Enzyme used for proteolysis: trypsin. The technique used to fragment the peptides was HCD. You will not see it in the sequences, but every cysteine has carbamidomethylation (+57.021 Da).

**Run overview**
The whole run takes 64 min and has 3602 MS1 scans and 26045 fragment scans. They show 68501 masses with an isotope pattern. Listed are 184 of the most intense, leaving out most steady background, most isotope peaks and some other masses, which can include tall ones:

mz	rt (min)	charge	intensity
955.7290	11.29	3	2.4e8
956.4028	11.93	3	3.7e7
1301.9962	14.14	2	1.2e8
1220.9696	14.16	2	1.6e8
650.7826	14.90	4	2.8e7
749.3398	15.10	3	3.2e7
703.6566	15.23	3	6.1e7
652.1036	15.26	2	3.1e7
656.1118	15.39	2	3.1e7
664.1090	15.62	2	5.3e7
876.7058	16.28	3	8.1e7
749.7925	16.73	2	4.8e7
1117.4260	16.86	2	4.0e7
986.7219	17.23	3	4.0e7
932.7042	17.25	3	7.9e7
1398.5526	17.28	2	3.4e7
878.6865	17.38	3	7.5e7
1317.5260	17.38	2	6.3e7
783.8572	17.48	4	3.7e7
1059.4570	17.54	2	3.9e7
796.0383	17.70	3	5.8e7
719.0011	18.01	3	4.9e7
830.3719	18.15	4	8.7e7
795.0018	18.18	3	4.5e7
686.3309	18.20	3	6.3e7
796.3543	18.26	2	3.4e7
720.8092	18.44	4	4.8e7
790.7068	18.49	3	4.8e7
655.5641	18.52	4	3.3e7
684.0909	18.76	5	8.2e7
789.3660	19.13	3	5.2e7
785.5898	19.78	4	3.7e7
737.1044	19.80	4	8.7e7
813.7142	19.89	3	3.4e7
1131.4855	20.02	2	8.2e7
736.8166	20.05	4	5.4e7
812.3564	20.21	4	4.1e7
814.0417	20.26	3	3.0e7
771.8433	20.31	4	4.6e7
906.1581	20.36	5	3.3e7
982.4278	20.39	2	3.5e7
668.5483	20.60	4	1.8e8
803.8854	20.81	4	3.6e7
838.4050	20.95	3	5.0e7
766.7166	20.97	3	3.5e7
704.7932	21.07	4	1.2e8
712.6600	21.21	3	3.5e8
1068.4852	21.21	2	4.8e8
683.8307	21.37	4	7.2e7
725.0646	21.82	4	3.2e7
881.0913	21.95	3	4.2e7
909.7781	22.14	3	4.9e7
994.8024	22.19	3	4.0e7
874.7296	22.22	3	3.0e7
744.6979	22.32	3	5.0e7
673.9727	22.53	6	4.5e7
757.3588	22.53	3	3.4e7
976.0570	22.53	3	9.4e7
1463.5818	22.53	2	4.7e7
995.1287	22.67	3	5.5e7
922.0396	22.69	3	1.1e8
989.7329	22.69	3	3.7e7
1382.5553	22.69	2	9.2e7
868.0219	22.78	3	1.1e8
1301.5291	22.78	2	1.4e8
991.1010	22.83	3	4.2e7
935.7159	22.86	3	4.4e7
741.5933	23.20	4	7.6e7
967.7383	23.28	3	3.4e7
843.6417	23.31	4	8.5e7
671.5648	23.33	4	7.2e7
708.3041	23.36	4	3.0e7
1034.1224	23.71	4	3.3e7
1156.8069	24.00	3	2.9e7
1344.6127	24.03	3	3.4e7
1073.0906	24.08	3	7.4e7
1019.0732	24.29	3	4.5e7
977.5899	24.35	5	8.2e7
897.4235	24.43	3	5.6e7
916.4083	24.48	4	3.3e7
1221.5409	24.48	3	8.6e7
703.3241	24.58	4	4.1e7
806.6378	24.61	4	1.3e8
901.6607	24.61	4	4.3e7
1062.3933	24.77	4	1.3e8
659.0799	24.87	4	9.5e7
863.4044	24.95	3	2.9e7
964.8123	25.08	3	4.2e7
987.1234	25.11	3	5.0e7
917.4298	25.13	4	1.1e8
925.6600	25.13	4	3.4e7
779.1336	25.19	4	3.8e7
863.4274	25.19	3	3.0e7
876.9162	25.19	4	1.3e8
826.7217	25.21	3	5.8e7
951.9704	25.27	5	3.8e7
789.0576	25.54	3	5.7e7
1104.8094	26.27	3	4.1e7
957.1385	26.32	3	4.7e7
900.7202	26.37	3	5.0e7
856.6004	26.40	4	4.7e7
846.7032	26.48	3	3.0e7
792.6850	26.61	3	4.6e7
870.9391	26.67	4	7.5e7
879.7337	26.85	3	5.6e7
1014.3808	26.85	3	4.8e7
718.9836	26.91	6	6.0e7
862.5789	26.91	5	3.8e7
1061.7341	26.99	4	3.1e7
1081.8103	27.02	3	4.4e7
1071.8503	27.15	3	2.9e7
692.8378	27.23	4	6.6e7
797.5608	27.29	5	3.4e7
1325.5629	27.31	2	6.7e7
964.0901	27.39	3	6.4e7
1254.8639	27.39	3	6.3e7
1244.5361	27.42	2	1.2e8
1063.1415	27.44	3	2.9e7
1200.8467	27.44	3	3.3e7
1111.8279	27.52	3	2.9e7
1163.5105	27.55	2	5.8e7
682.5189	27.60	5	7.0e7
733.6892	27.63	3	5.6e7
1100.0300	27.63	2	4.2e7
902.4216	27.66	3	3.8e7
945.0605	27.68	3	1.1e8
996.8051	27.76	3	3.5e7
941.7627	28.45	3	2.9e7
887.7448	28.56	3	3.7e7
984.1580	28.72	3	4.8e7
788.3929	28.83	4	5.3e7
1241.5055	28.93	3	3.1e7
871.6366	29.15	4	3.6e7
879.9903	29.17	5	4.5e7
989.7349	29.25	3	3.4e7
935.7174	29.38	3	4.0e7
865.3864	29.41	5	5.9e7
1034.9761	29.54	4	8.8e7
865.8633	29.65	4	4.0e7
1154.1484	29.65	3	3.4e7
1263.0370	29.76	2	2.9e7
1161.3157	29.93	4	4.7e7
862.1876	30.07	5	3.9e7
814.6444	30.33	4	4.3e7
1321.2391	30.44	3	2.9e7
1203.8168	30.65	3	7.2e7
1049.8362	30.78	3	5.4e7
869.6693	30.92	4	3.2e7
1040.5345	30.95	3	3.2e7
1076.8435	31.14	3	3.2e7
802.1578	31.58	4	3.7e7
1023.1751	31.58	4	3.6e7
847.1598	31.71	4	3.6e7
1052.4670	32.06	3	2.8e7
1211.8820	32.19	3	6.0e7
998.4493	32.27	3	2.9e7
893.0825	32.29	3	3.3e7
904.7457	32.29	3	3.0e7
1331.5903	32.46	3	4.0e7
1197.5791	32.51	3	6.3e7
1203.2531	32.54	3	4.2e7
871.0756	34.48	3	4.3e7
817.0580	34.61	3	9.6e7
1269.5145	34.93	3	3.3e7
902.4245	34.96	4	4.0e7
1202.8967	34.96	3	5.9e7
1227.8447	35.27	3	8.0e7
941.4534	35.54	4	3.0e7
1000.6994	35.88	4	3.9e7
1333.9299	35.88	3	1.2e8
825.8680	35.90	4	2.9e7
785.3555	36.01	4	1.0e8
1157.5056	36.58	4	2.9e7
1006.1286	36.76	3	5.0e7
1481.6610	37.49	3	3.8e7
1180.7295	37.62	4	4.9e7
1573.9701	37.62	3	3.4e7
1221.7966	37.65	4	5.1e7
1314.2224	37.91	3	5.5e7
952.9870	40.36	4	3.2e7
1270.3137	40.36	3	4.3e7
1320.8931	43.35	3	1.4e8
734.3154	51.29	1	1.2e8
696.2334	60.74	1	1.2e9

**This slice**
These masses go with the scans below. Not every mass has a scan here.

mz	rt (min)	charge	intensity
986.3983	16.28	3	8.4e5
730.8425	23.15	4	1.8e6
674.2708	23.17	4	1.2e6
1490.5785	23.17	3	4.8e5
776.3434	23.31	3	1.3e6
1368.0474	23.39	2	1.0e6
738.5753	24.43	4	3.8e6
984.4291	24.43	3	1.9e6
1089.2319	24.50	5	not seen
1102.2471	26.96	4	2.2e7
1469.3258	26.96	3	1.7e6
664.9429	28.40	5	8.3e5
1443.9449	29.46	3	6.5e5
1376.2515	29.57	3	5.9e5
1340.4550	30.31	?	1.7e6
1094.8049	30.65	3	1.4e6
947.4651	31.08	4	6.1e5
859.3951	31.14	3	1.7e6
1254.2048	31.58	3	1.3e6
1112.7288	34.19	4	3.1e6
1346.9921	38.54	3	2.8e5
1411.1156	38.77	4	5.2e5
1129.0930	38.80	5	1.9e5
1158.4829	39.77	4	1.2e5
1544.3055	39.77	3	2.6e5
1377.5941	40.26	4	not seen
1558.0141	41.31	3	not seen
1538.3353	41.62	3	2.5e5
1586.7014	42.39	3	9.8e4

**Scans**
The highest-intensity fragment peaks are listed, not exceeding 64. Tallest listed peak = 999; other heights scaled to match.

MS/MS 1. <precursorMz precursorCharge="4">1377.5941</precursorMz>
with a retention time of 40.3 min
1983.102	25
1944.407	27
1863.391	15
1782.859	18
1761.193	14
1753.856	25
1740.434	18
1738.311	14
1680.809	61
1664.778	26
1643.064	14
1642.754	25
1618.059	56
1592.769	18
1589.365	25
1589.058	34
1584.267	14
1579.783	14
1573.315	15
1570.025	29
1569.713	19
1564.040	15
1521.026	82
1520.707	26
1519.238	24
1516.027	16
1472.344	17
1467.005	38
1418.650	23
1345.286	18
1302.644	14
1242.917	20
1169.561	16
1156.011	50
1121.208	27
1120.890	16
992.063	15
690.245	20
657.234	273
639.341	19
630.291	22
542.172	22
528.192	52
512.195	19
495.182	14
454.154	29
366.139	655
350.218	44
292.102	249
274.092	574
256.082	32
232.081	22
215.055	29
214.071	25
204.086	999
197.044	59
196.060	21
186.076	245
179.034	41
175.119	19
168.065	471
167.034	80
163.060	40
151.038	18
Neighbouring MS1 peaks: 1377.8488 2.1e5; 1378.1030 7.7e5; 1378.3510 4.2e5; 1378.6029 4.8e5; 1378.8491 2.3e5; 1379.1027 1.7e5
Fragment annotation: -
Likeliest peptide: no confident match

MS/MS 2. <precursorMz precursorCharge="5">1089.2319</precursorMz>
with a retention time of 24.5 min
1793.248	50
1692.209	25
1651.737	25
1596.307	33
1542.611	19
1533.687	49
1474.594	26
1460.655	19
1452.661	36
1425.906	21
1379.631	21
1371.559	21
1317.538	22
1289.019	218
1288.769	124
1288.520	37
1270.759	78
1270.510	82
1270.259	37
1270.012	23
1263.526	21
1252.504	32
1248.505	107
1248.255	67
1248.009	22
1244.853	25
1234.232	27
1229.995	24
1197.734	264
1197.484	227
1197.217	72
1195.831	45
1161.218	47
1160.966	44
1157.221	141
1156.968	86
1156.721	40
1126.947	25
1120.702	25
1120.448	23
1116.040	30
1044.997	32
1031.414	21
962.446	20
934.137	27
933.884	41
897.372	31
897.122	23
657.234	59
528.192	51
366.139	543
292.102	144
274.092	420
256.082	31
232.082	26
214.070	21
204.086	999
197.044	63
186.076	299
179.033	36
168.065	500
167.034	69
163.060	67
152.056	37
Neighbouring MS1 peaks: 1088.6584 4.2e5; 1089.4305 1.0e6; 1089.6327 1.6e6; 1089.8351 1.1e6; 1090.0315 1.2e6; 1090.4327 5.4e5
Fragment annotation: -
Likeliest peptide: unassigned

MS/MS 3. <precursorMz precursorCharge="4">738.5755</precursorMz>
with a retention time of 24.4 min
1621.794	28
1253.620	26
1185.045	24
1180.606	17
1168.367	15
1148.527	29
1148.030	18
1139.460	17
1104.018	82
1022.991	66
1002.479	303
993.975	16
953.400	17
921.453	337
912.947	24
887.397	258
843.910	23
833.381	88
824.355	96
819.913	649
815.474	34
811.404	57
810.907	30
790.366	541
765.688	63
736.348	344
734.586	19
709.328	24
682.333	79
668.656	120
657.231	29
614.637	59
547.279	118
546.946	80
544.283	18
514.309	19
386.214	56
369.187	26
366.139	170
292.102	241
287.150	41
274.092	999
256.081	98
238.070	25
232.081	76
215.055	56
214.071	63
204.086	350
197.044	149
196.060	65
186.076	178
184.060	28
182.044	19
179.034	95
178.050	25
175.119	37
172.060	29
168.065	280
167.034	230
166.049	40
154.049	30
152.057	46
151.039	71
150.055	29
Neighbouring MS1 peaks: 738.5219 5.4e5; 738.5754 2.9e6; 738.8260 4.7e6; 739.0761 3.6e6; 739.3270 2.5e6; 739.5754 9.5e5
Fragment annotation: 175.119 is y1, 386.214 is y3, 514.309 is y4, 815.474 is y7, 709.328 is b5, 824.355 is b6, 1253.620 is b10, 369.187 is y3-NH3, 287.150 is b2-NH3, 168.065 is HexNAc-2H2O oxonium, 186.076 is HexNAc-H2O oxonium, 204.086 is HexNAc oxonium, 274.092 is NeuAc-H2O oxonium, 292.102 is NeuAc oxonium, 366.139 is HexHexNAc oxonium, 546.946 is Y0+++, 614.637 is Y1+++, 657.231 is HexHexNAcNeuAc oxonium, 819.913 is Y0++, 921.453 is Y1++, 547.279 is Y0+++ iso1
Likeliest peptide: FREFEDSTLKPNR with O-linked sugar of composition HexNAc2Hex2NeuAc2 (+1312.455 Da) (unlocalised) (probable)

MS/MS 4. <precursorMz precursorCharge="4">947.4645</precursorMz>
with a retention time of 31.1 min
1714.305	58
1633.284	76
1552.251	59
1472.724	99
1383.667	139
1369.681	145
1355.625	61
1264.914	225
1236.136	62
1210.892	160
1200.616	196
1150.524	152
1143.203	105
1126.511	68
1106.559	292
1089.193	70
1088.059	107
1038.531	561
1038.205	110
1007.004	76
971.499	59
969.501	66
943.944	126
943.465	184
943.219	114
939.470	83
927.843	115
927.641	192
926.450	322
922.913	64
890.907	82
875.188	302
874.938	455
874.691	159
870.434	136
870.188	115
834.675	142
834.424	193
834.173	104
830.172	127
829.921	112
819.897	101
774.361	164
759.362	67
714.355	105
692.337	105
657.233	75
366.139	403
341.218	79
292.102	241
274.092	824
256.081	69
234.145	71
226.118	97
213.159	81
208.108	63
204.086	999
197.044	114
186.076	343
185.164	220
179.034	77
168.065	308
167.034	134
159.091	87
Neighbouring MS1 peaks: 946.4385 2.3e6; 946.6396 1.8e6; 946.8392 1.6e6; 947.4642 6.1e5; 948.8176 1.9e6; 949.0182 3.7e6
Fragment annotation: -
Likeliest peptide: unassigned

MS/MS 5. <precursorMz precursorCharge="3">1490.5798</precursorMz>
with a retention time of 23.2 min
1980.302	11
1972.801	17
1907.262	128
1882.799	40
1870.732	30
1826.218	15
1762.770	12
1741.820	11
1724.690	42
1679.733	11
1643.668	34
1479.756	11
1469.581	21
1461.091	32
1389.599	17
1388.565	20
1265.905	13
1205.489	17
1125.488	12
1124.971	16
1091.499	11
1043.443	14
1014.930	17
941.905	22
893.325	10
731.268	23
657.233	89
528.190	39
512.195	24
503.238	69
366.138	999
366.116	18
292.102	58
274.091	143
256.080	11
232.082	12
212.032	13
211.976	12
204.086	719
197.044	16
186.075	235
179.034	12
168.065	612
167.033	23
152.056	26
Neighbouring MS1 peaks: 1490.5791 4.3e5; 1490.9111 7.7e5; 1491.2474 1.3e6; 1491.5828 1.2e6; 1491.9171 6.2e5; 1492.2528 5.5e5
Fragment annotation: -
Likeliest peptide: unassigned

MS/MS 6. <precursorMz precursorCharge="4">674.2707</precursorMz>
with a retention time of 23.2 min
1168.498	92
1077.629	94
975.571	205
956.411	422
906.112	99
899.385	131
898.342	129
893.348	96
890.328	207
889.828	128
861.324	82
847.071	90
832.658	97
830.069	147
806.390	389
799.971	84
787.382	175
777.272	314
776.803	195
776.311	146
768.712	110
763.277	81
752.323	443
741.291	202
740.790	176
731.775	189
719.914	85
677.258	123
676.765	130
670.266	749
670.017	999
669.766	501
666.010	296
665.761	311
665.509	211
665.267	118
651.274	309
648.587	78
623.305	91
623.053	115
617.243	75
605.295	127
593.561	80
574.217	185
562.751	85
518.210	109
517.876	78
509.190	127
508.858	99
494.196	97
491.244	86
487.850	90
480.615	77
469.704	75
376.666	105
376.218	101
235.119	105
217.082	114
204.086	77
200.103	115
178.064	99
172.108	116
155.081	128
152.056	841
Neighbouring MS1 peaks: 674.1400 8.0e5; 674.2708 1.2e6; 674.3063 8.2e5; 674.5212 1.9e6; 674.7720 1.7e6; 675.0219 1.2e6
Fragment annotation: 376.218 is y3, 491.244 is y4, 651.274 is y5, 752.323 is y6, 376.666 is y6++, 899.385 is y7, 956.411 is y8, 562.751 is y10++, 200.103 is b2, 898.342 is b15++, 469.704 is y8-H2O++, 617.243 is b10-NH3++, 777.272 is b12-NH3++, 861.324 is b14-NH3++, 889.828 is b15-NH3++, 172.108 is a2, 669.766 is p-H2O++++, 670.017 is p-NH3++++, 670.266 is p-NH3++++ iso1, 890.328 is b15-NH3++ iso1
Likeliest peptide: QAVCCEDHIHCCPAGFTCDTQK (probable)

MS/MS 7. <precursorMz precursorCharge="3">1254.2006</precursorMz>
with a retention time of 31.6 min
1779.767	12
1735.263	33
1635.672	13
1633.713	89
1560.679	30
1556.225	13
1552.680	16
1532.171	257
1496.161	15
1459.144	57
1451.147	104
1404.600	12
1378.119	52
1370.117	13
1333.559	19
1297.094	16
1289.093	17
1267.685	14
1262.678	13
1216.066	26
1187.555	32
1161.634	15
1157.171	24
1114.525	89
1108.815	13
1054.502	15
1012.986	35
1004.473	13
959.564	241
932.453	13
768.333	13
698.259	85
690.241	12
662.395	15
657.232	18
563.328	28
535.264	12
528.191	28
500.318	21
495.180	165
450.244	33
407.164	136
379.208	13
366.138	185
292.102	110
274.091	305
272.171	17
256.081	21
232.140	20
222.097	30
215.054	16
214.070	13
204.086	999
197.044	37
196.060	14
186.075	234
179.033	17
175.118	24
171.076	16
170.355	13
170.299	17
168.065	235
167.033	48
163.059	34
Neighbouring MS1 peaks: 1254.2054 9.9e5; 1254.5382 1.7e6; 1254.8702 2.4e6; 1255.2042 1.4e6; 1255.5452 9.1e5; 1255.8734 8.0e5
Fragment annotation: 175.118 is y1, 232.140 is y2, 379.208 is y3, 450.244 is y4, 563.328 is y5, 662.395 is y6, 959.564 is y9, 1262.678 is y12, 168.065 is HexNAc-2H2O oxonium, 186.075 is HexNAc-H2O oxonium, 204.086 is HexNAc oxonium, 274.091 is NeuAc-H2O oxonium, 292.102 is NeuAc oxonium, 366.138 is HexHexNAc oxonium, 528.191 is Hex2HexNAc oxonium, 657.232 is HexHexNAcNeuAc oxonium, 1012.986 is Y0++, 1114.525 is Y1++, 1187.555 is Y1+Fuc++, 1216.066 is Y2++, 1289.093 is Y2+Fuc++, 1297.094 is Y3++, 1378.119 is Y4++, 1459.144 is Y5++
Likeliest peptide: SSCGKEN[Glycan:HexNAc4Hex3Fuc1NeuAc1]TSDPSLVIAFGR (probable)

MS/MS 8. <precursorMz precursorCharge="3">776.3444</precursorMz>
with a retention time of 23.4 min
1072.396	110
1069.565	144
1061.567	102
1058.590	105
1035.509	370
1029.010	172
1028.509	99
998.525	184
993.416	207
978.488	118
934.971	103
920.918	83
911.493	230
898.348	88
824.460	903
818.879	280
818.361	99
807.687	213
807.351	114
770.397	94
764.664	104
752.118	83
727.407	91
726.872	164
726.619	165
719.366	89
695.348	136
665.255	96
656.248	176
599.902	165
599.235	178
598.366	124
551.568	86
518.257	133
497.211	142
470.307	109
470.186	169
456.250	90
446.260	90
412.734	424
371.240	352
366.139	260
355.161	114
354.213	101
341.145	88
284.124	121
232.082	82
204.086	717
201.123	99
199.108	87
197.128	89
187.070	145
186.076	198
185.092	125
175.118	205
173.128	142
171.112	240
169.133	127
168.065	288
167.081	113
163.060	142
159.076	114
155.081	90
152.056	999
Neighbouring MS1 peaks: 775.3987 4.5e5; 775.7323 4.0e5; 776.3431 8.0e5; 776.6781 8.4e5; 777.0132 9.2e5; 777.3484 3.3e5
Fragment annotation: 175.118 is y1, 371.240 is y3, 470.307 is y4, 598.366 is y5, 727.407 is y6, 824.460 is y7, 412.734 is y7++, 911.493 is y8, 456.250 is y8++, 998.525 is y9, 1069.565 is y10, 187.070 is b2, 284.124 is b3, 341.145 is b4, 470.186 is b5, 656.248 is b7, 1072.396 is b10, 354.213 is y3-NH3, 159.076 is a2, 355.161 is internal PEQ
Likeliest peptide: ADPGEGEQQCGEASSPEQVPVR (secure)

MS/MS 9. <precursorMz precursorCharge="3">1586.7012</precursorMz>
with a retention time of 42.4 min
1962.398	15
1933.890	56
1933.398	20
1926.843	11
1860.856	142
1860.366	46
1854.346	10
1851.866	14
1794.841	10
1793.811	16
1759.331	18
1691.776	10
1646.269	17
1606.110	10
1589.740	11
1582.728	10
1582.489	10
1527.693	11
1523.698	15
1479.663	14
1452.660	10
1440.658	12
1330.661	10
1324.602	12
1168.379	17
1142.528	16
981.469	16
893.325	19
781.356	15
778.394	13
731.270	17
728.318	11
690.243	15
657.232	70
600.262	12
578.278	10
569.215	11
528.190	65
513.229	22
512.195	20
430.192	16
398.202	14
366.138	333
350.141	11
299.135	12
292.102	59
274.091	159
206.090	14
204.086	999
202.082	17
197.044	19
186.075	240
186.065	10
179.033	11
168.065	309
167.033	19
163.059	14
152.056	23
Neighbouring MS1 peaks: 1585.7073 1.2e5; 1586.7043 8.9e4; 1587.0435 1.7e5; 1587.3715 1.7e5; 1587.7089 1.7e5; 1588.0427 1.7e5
Fragment annotation: 578.278 is y5, 778.394 is y7, 1324.602 is y12, 1794.841 is y17, 202.082 is b2, 430.192 is b4, 728.318 is b7, 1142.528 is b11, 1452.660 is b13, 1523.698 is b14, 168.065 is HexNAc-2H2O oxonium, 186.075 is HexNAc-H2O oxonium, 204.086 is HexNAc oxonium, 366.138 is HexHexNAc oxonium, 512.195 is HexHexNAcFuc oxonium, 528.190 is Hex2HexNAc oxonium, 1860.366 is Y1++, 1933.398 is Y1+Fuc++, 299.135 is internal PSN, 398.202 is internal PSNV, 513.229 is internal PSNVD, 600.262 is internal PSNVDS, 1860.856 is Y1++ iso1, 1933.890 is Y1+Fuc++ iso1
Likeliest peptide: SNLDPSNVDSLFYAAQASQALSGCEISISNETK carrying about 1241 Da of N-glycan of unsettled composition (probable)

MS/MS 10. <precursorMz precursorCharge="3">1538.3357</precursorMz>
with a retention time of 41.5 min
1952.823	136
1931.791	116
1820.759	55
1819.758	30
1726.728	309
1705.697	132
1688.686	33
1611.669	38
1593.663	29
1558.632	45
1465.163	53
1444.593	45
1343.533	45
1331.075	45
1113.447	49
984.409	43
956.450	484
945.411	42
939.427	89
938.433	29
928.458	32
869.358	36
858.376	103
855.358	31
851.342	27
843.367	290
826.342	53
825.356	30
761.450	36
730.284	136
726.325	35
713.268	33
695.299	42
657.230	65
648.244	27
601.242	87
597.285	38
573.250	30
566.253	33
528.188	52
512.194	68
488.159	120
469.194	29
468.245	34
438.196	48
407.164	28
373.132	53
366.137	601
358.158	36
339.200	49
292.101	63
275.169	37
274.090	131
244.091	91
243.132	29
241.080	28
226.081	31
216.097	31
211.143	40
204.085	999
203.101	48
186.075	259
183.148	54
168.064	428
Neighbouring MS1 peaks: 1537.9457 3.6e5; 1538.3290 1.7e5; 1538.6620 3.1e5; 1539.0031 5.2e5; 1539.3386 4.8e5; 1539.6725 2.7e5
Fragment annotation: 203.101 is y2, 648.244 is y6, 858.376 is y8, 945.411 is y9, 1726.728 is y16, 1952.823 is y18, 244.091 is b2, 373.132 is b3, 488.159 is b4, 601.242 is b5, 730.284 is b6, 843.367 is b7, 956.450 is b8, 1611.669 is y15-H2O, 226.081 is b2-H2O, 825.356 is b7-H2O, 826.342 is b7-NH3, 938.433 is b8-H2O, 939.427 is b8-NH3, 216.097 is a2, 573.250 is a5, 928.458 is a8, 339.200 is internal PIQ, 358.158 is internal EDI, 438.196 is internal PPQD, 468.245 is internal PIQE, 566.253 is internal PPQDQ, 597.285 is internal PIQEE, 695.299 is internal PPQDQE, 726.325 is internal PIQEEE
Likeliest peptide: NEEDIEIIPIQEEEEEETETNFPEPPQDQESSPIENDSSP (probable)

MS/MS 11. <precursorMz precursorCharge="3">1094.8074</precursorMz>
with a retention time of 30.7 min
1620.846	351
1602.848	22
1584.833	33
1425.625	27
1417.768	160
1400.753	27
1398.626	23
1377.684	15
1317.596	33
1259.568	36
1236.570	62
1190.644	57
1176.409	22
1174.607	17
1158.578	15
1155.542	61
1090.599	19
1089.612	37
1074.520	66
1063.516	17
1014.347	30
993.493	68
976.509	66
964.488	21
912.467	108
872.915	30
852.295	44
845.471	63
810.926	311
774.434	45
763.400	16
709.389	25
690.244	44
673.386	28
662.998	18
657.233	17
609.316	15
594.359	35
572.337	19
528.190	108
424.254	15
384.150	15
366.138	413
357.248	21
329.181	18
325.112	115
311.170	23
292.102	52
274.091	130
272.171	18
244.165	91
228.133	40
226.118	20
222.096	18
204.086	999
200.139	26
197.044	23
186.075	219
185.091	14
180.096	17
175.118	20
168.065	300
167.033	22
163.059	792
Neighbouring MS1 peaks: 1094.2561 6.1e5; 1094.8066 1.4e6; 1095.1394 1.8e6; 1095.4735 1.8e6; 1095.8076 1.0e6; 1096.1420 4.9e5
Fragment annotation: 244.165 is y2, 357.248 is y3, 572.337 is y5, 673.386 is y6, 774.434 is y7, 845.471 is y8, 976.509 is y9, 1190.644 is y11, 228.133 is b2, 329.181 is b3, 1174.607 is b11, 311.170 is b3-H2O, 424.254 is b4-H2O, 200.139 is a2, 168.065 is HexNAc-2H2O oxonium, 186.075 is HexNAc-H2O oxonium, 204.086 is HexNAc oxonium, 366.138 is HexHexNAc oxonium, 528.190 is Hex2HexNAc oxonium, 709.389 is Y0++, 810.926 is Y1++, 912.467 is Y2++, 993.493 is Y3++, 1074.520 is Y4++, 1155.542 is Y5++, 1417.768 is Y0, 1620.846 is Y1
Likeliest peptide: NLTLMATTSQLPK with an N-glycan of about 1865 Da, composition not settled (probable)

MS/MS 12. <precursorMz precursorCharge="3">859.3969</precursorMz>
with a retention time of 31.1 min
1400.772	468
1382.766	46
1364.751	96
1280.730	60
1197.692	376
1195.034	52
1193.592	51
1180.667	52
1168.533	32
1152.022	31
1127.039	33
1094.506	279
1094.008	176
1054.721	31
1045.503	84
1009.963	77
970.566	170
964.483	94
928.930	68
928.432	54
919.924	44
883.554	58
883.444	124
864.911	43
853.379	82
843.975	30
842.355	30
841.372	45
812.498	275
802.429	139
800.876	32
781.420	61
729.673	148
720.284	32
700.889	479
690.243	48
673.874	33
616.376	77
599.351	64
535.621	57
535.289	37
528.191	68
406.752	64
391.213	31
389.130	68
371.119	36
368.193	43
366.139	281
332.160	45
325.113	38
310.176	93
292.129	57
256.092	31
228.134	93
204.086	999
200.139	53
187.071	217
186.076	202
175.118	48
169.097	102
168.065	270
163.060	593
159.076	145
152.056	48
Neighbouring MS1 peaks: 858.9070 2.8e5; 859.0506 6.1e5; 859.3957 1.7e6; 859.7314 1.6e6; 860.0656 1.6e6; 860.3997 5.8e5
Fragment annotation: 175.118 is y1, 616.376 is y5, 812.498 is y7, 406.752 is y7++, 970.566 is y9, 228.134 is b2, 599.351 is y5-NH3, 368.193 is b4-H2O, 200.139 is a2, 168.065 is HexNAc-2H2O oxonium, 186.076 is HexNAc-H2O oxonium, 204.086 is HexNAc oxonium, 366.139 is HexHexNAc oxonium, 528.191 is Hex2HexNAc oxonium, 535.289 is Y2+++, 700.889 is Y1++, 802.429 is Y2++, 964.483 is Y4++, 1045.503 is Y5++, 1197.692 is Y0, 1400.772 is Y1, 159.076 is internal SA, 169.097 is internal AP, 535.621 is Y2+++ iso1
Likeliest peptide: N[Glycan:HexNAc2Hex6]LSAPVTLNLR (probable)

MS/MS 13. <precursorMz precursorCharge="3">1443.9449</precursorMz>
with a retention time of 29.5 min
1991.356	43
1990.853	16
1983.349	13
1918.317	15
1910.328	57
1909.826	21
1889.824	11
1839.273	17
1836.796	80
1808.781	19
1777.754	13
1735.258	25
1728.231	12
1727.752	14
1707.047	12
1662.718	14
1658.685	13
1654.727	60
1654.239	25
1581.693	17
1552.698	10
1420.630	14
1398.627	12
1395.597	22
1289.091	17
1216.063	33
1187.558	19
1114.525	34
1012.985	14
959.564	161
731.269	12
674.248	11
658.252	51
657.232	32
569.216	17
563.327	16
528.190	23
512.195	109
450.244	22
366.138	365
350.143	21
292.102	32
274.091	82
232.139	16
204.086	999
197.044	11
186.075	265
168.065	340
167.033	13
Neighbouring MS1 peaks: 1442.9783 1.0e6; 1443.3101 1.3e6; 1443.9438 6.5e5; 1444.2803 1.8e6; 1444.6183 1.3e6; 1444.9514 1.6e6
Fragment annotation: 232.139 is y2, 450.244 is y4, 563.327 is y5, 959.564 is y9, 168.065 is HexNAc-2H2O oxonium, 186.075 is HexNAc-H2O oxonium, 204.086 is HexNAc oxonium, 274.091 is NeuAc-H2O oxonium, 292.102 is NeuAc oxonium, 366.138 is HexHexNAc oxonium, 512.195 is HexHexNAcFuc oxonium, 528.190 is Hex2HexNAc oxonium, 657.232 is HexHexNAcNeuAc oxonium, 1012.985 is Y0++, 1114.525 is Y1++, 1187.558 is Y1+Fuc++, 1216.063 is Y2++, 1289.091 is Y2+Fuc++
Likeliest peptide: SSCGKEN[Glycan:HexNAc6Hex4Fuc1NeuAc1]TSDPSLVIAFGR picked at isotope +1 (probable)

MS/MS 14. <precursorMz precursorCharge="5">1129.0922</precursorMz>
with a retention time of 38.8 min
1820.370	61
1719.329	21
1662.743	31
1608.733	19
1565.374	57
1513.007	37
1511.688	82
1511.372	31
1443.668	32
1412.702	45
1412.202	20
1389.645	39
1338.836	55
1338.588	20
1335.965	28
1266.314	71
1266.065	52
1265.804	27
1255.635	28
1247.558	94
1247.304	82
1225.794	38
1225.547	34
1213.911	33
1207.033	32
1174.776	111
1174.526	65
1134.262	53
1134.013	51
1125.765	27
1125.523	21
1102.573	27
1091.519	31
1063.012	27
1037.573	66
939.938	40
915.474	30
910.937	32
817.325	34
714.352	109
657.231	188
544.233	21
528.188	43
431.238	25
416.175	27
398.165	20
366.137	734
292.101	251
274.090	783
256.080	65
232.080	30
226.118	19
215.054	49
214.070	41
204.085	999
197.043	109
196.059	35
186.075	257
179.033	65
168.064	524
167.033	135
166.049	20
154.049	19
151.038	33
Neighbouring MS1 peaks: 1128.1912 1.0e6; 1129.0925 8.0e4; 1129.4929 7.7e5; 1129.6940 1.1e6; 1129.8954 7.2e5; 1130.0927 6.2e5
Fragment annotation: 431.238 is y3, 714.352 is y6, 1037.573 is y9, 1255.635 is y11, 416.175 is b5, 544.233 is b6, 817.325 is b9, 398.165 is b5-H2O, 168.064 is HexNAc-2H2O oxonium, 186.075 is HexNAc-H2O oxonium, 204.085 is HexNAc oxonium, 274.090 is NeuAc-H2O oxonium, 292.101 is NeuAc oxonium, 366.137 is HexHexNAc oxonium, 528.188 is Hex2HexNAc oxonium, 657.231 is HexHexNAcNeuAc oxonium, 1213.911 is Y1+++, 1389.645 is Y4+++, 1820.370 is Y1++, 226.118 is internal PQ
Likeliest peptide: GGETAQSADPQWEQLNNKN[Glycan:HexNAc4Hex5NeuAc2]LSMPLLPADFHK (probable)

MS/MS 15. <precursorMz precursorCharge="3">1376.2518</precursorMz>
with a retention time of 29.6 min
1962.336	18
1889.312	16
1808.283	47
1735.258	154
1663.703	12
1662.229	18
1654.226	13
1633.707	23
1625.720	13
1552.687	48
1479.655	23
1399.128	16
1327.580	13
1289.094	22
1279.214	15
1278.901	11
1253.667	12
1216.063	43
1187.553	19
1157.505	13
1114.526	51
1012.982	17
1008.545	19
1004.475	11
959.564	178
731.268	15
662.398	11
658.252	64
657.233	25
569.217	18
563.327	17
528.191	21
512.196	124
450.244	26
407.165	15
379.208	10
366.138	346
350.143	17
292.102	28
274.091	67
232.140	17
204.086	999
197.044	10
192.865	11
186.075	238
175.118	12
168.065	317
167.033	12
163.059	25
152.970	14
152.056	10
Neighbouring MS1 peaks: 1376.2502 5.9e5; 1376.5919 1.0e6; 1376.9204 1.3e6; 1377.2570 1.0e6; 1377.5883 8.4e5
Fragment annotation: 175.118 is y1, 232.140 is y2, 379.208 is y3, 450.244 is y4, 563.327 is y5, 662.398 is y6, 959.564 is y9, 168.065 is HexNAc-2H2O oxonium, 186.075 is HexNAc-H2O oxonium, 204.086 is HexNAc oxonium, 274.091 is NeuAc-H2O oxonium, 292.102 is NeuAc oxonium, 366.138 is HexHexNAc oxonium, 512.196 is HexHexNAcFuc oxonium, 528.191 is Hex2HexNAc oxonium, 657.233 is HexHexNAcNeuAc oxonium, 1012.982 is Y0++, 1114.526 is Y1++, 1187.553 is Y1+Fuc++, 1216.063 is Y2++, 1289.094 is Y2+Fuc++
Likeliest peptide: SSCGKEN[Glycan:HexNAc5Hex4Fuc1NeuAc1]TSDPSLVIAFGR picked at isotope +1 (probable)

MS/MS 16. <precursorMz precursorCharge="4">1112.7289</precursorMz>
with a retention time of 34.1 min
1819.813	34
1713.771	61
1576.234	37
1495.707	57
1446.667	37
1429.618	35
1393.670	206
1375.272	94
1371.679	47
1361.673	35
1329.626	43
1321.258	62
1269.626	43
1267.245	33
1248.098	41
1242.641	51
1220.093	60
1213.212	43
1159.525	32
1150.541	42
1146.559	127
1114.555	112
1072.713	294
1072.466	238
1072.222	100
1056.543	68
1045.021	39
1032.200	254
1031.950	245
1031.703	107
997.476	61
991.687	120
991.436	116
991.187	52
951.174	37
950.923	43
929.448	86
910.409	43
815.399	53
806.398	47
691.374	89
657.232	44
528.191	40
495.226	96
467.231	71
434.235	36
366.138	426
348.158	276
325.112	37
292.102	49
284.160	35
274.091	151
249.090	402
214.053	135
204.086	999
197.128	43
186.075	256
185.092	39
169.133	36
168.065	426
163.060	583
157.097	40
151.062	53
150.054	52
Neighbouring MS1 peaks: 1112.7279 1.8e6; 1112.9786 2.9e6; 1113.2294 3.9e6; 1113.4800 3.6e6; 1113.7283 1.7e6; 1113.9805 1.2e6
Fragment annotation: 434.235 is y4, 691.374 is y6, 806.398 is y7, 1056.543 is y9, 1242.641 is y11, 1371.679 is y12, 1045.021 is y18++, 249.090 is b2, 348.158 is b3, 495.226 is b4, 185.092 is b2-CH4SO, 284.160 is b3-CH4SO, 467.231 is a4, 168.065 is HexNAc-2H2O oxonium, 186.075 is HexNAc-H2O oxonium, 204.086 is HexNAc oxonium, 366.138 is HexHexNAc oxonium, 528.191 is Hex2HexNAc oxonium, 929.448 is Y1+++, 1393.670 is Y1++, 1576.234 is Y3++, 169.133 is internal PV-CO, 197.128 is internal PV
Likeliest peptide: TM[Oxidation]VFPVMYLNESVHIDKETASR carrying about 1865 Da of N-glycan of unsettled composition (probable)

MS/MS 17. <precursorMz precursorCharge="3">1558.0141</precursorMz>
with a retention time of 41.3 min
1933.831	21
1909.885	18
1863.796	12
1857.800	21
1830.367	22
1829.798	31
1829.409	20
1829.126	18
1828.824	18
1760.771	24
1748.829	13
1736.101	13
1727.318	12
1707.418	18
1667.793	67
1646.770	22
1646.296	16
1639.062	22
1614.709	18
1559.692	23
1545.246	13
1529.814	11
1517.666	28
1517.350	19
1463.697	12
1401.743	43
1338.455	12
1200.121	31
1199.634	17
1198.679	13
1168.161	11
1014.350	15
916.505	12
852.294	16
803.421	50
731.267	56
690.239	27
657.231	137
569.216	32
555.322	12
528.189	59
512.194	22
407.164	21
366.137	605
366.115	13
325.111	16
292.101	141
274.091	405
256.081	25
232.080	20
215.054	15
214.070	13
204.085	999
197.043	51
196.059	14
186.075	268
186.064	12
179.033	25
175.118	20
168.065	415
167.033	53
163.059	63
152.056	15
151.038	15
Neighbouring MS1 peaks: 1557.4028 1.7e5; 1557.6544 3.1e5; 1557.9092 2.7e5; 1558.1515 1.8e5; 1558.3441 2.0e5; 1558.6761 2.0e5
Fragment annotation: -
Likeliest peptide: unknown

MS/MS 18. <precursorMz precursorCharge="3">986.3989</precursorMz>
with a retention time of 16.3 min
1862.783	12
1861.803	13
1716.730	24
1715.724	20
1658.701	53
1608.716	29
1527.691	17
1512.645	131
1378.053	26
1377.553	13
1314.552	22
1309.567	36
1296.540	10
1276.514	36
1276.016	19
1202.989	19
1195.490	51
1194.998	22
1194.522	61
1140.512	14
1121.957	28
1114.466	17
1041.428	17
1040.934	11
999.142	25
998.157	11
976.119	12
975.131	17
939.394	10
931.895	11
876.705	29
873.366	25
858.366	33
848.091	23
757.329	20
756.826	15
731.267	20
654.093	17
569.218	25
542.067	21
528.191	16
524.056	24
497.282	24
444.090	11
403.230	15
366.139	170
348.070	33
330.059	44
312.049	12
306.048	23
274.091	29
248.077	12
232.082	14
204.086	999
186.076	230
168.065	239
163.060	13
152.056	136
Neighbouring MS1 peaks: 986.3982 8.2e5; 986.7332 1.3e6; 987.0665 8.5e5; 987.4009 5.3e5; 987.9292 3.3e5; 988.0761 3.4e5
Fragment annotation: -
Likeliest peptide: no confident match

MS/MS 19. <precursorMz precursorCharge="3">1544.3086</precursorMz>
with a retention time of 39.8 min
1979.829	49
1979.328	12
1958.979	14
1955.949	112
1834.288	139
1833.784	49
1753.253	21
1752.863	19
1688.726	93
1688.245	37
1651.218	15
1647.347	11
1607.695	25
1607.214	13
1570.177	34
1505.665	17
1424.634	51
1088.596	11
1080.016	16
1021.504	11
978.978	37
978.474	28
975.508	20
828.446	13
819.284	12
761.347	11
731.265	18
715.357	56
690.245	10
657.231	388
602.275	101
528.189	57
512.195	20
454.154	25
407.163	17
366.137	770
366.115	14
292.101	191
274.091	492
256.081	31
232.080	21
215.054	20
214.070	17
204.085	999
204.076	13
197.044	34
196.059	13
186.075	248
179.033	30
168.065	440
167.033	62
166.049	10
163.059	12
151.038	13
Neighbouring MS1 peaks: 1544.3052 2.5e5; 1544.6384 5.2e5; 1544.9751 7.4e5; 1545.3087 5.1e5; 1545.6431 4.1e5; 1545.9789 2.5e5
Fragment annotation: 602.275 is y5, 715.357 is y6, 828.446 is y7, 975.508 is y8, 1088.596 is y9, 761.347 is b8-NH3, 168.065 is HexNAc-2H2O oxonium, 186.075 is HexNAc-H2O oxonium, 204.085 is HexNAc oxonium, 274.091 is NeuAc-H2O oxonium, 292.101 is NeuAc oxonium, 366.137 is HexHexNAc oxonium, 512.195 is HexHexNAcFuc oxonium, 528.189 is Hex2HexNAc oxonium, 657.231 is HexHexNAcNeuAc oxonium, 978.474 is Y1++, 1080.016 is Y2++, 1752.863 is Y0, 1955.949 is Y1, 978.978 is Y1++ iso1
Likeliest peptide: YTGN[Glycan:HexNAc5Hex7Fuc1NeuAc2]ASALFILPDQDK (probable)

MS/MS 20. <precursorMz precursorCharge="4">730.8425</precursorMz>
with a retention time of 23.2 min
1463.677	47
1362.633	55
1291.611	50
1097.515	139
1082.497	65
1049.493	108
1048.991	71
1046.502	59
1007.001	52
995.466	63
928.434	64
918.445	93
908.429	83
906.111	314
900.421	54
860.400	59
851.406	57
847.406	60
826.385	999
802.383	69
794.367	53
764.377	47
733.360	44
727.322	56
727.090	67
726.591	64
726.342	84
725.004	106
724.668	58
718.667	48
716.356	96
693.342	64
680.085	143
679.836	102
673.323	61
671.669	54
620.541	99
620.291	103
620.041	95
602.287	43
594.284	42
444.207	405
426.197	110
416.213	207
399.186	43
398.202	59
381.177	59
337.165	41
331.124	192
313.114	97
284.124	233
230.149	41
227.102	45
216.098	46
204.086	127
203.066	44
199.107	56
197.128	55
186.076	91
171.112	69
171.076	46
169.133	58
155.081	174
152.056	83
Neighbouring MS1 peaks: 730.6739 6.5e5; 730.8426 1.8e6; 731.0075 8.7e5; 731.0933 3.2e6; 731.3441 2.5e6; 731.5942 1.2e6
Fragment annotation: 847.406 is y7, 918.445 is y8, 1046.502 is y9, 1291.611 is y12, 1362.633 is y13, 1463.677 is y14, 900.421 is y18++, 1048.991 is y21++, 1097.515 is y22++, 826.385 is y25+++, 216.098 is b3, 331.124 is b4, 444.207 is b5, 727.322 is b8, 313.114 is b4-H2O, 426.197 is b5-H2O, 416.213 is a5, 726.342 is p-H2O++++, 726.591 is p-NH3++++, 155.081 is internal PG, 199.107 is internal EP-CO, 203.066 is internal SD, 227.102 is internal EP, 284.124 is internal PGE, 381.177 is internal PGEP, 1049.493 is y21++ iso1
Likeliest peptide: GASDLPGEPPAEGAAHTASSAQADCTARPK (probable)

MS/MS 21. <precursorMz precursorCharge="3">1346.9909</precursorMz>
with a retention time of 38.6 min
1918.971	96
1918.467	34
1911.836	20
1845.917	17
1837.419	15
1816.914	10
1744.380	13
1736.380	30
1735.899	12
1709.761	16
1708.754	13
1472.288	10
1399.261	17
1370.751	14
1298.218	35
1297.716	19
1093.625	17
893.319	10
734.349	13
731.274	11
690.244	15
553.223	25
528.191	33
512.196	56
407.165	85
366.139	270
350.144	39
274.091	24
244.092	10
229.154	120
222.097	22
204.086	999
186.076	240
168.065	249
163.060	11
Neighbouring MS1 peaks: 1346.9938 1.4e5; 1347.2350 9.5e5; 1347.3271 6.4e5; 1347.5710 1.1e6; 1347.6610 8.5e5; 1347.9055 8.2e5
Fragment annotation: -
Likeliest peptide: not identified

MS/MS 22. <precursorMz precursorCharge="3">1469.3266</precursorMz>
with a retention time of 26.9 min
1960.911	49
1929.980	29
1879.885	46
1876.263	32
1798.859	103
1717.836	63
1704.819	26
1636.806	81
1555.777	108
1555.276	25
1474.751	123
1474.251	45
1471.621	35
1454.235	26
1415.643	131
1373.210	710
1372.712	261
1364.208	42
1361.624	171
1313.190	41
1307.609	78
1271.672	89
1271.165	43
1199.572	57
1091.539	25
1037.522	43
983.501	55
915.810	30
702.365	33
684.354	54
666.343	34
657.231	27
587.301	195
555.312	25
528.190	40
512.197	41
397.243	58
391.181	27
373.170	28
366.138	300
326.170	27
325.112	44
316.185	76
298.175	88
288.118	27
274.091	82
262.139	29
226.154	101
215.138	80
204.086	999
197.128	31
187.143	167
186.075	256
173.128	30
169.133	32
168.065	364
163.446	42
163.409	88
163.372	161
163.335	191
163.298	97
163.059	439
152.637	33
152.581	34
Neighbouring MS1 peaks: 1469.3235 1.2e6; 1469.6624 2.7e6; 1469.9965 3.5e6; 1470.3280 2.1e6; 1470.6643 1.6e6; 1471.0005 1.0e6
Fragment annotation: 262.139 is y2, 391.181 is y3, 587.301 is y5, 215.138 is b2, 316.185 is b3, 702.365 is b7, 373.170 is y3-H2O, 197.128 is b2-H2O, 298.175 is b3-H2O, 397.243 is b4-H2O, 555.312 is b6-H2O, 684.354 is b7-H2O, 187.143 is a2, 168.065 is HexNAc-2H2O oxonium, 186.075 is HexNAc-H2O oxonium, 204.086 is HexNAc oxonium, 366.138 is HexHexNAc oxonium, 528.190 is Hex2HexNAc oxonium, 1271.165 is Y0++, 1372.712 is Y1++, 1474.251 is Y2++, 1555.276 is Y3++, 226.154 is internal PK, 288.118 is internal SAE, 326.170 is internal PVE, 1271.672 is Y0++ iso1, 1373.210 is Y1++ iso1, 1474.751 is Y2++ iso1
Likeliest peptide: TITVSAELPKPSISSNNSKPVEDK plus an N-glycan near 1865 Da; its composition is open (probable)

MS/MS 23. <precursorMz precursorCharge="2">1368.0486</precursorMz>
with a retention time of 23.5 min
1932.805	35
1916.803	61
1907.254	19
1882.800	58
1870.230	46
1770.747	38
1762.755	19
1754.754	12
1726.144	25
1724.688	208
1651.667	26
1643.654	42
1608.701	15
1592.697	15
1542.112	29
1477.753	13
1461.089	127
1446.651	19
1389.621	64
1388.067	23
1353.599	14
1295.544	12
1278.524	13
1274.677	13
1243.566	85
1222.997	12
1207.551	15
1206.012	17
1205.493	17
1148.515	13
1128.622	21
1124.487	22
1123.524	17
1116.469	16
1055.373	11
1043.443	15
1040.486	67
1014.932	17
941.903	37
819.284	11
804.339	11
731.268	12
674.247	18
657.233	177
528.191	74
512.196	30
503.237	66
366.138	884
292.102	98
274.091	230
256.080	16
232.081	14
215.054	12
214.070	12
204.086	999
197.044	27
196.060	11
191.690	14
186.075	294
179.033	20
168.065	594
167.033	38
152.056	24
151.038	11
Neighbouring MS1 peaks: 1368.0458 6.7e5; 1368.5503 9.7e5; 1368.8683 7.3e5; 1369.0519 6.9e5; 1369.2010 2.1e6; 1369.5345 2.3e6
Fragment annotation: -
Likeliest peptide: no peptide assigned

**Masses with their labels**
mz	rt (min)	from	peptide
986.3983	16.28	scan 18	no label
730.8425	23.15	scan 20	GASDLPGEPPAEGAAHTASSAQADCTARPK
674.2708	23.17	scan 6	QAVCCEDHIHCCPAGFTCDTQK
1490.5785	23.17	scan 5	no label
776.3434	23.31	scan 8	ADPGEGEQQCGEASSPEQVPVR
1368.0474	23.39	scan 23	no label
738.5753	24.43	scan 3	FREFEDSTLKPNR plus O-linked sugar of composition HexNAc2Hex2NeuAc2 (+1312.455 Da), site not determined
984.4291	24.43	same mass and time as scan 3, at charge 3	FREFEDSTLKPNR, carrying O-linked sugar of composition HexNAc2Hex2NeuAc2 (+1312.455 Da) at an undetermined site
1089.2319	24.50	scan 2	no label
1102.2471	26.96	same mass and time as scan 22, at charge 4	TITVSAELPKPSISSNNSKPVEDK, glycosylated (about 1865 Da of glycan, composition uncertain)
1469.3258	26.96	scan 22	TITVSAELPKPSISSNNSKPVEDK plus an N-glycan near 1865 Da; its composition is open
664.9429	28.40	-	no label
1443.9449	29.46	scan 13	SSCGKEN[Glycan:HexNAc6Hex4Fuc1NeuAc1]TSDPSLVIAFGR picked at isotope +1
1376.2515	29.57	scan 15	SSCGKEN[Glycan:HexNAc5Hex4Fuc1NeuAc1]TSDPSLVIAFGR picked at isotope +1
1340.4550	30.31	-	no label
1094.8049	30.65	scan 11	NLTLMATTSQLPK plus an N-glycan near 1865 Da; its composition is open
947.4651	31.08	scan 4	no label
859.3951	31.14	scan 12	N[Glycan:HexNAc2Hex6]LSAPVTLNLR
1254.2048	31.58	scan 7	SSCGKEN[Glycan:HexNAc4Hex3Fuc1NeuAc1]TSDPSLVIAFGR
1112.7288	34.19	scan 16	TM[Oxidation]VFPVMYLNESVHIDKETASR with an N-glycan of about 1865 Da, composition not settled
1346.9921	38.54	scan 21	no label
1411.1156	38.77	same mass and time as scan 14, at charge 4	GGETAQSADPQWEQLNNKN[Glycan:HexNAc4Hex5NeuAc2]LSMPLLPADFHK
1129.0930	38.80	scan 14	GGETAQSADPQWEQLNNKN[Glycan:HexNAc4Hex5NeuAc2]LSMPLLPADFHK
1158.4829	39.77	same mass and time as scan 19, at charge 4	YTGN[Glycan:HexNAc5Hex7Fuc1NeuAc2]ASALFILPDQDK
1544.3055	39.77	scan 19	YTGN[Glycan:HexNAc5Hex7Fuc1NeuAc2]ASALFILPDQDK
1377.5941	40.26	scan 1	no label
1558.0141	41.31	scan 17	no label
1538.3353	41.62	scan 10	NEEDIEIIPIQEEEEEETETNFPEPPQDQESSPIENDSSP
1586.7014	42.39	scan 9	SNLDPSNVDSLFYAAQASQALSGCEISISNETK plus an N-glycan near 1241 Da; its composition is open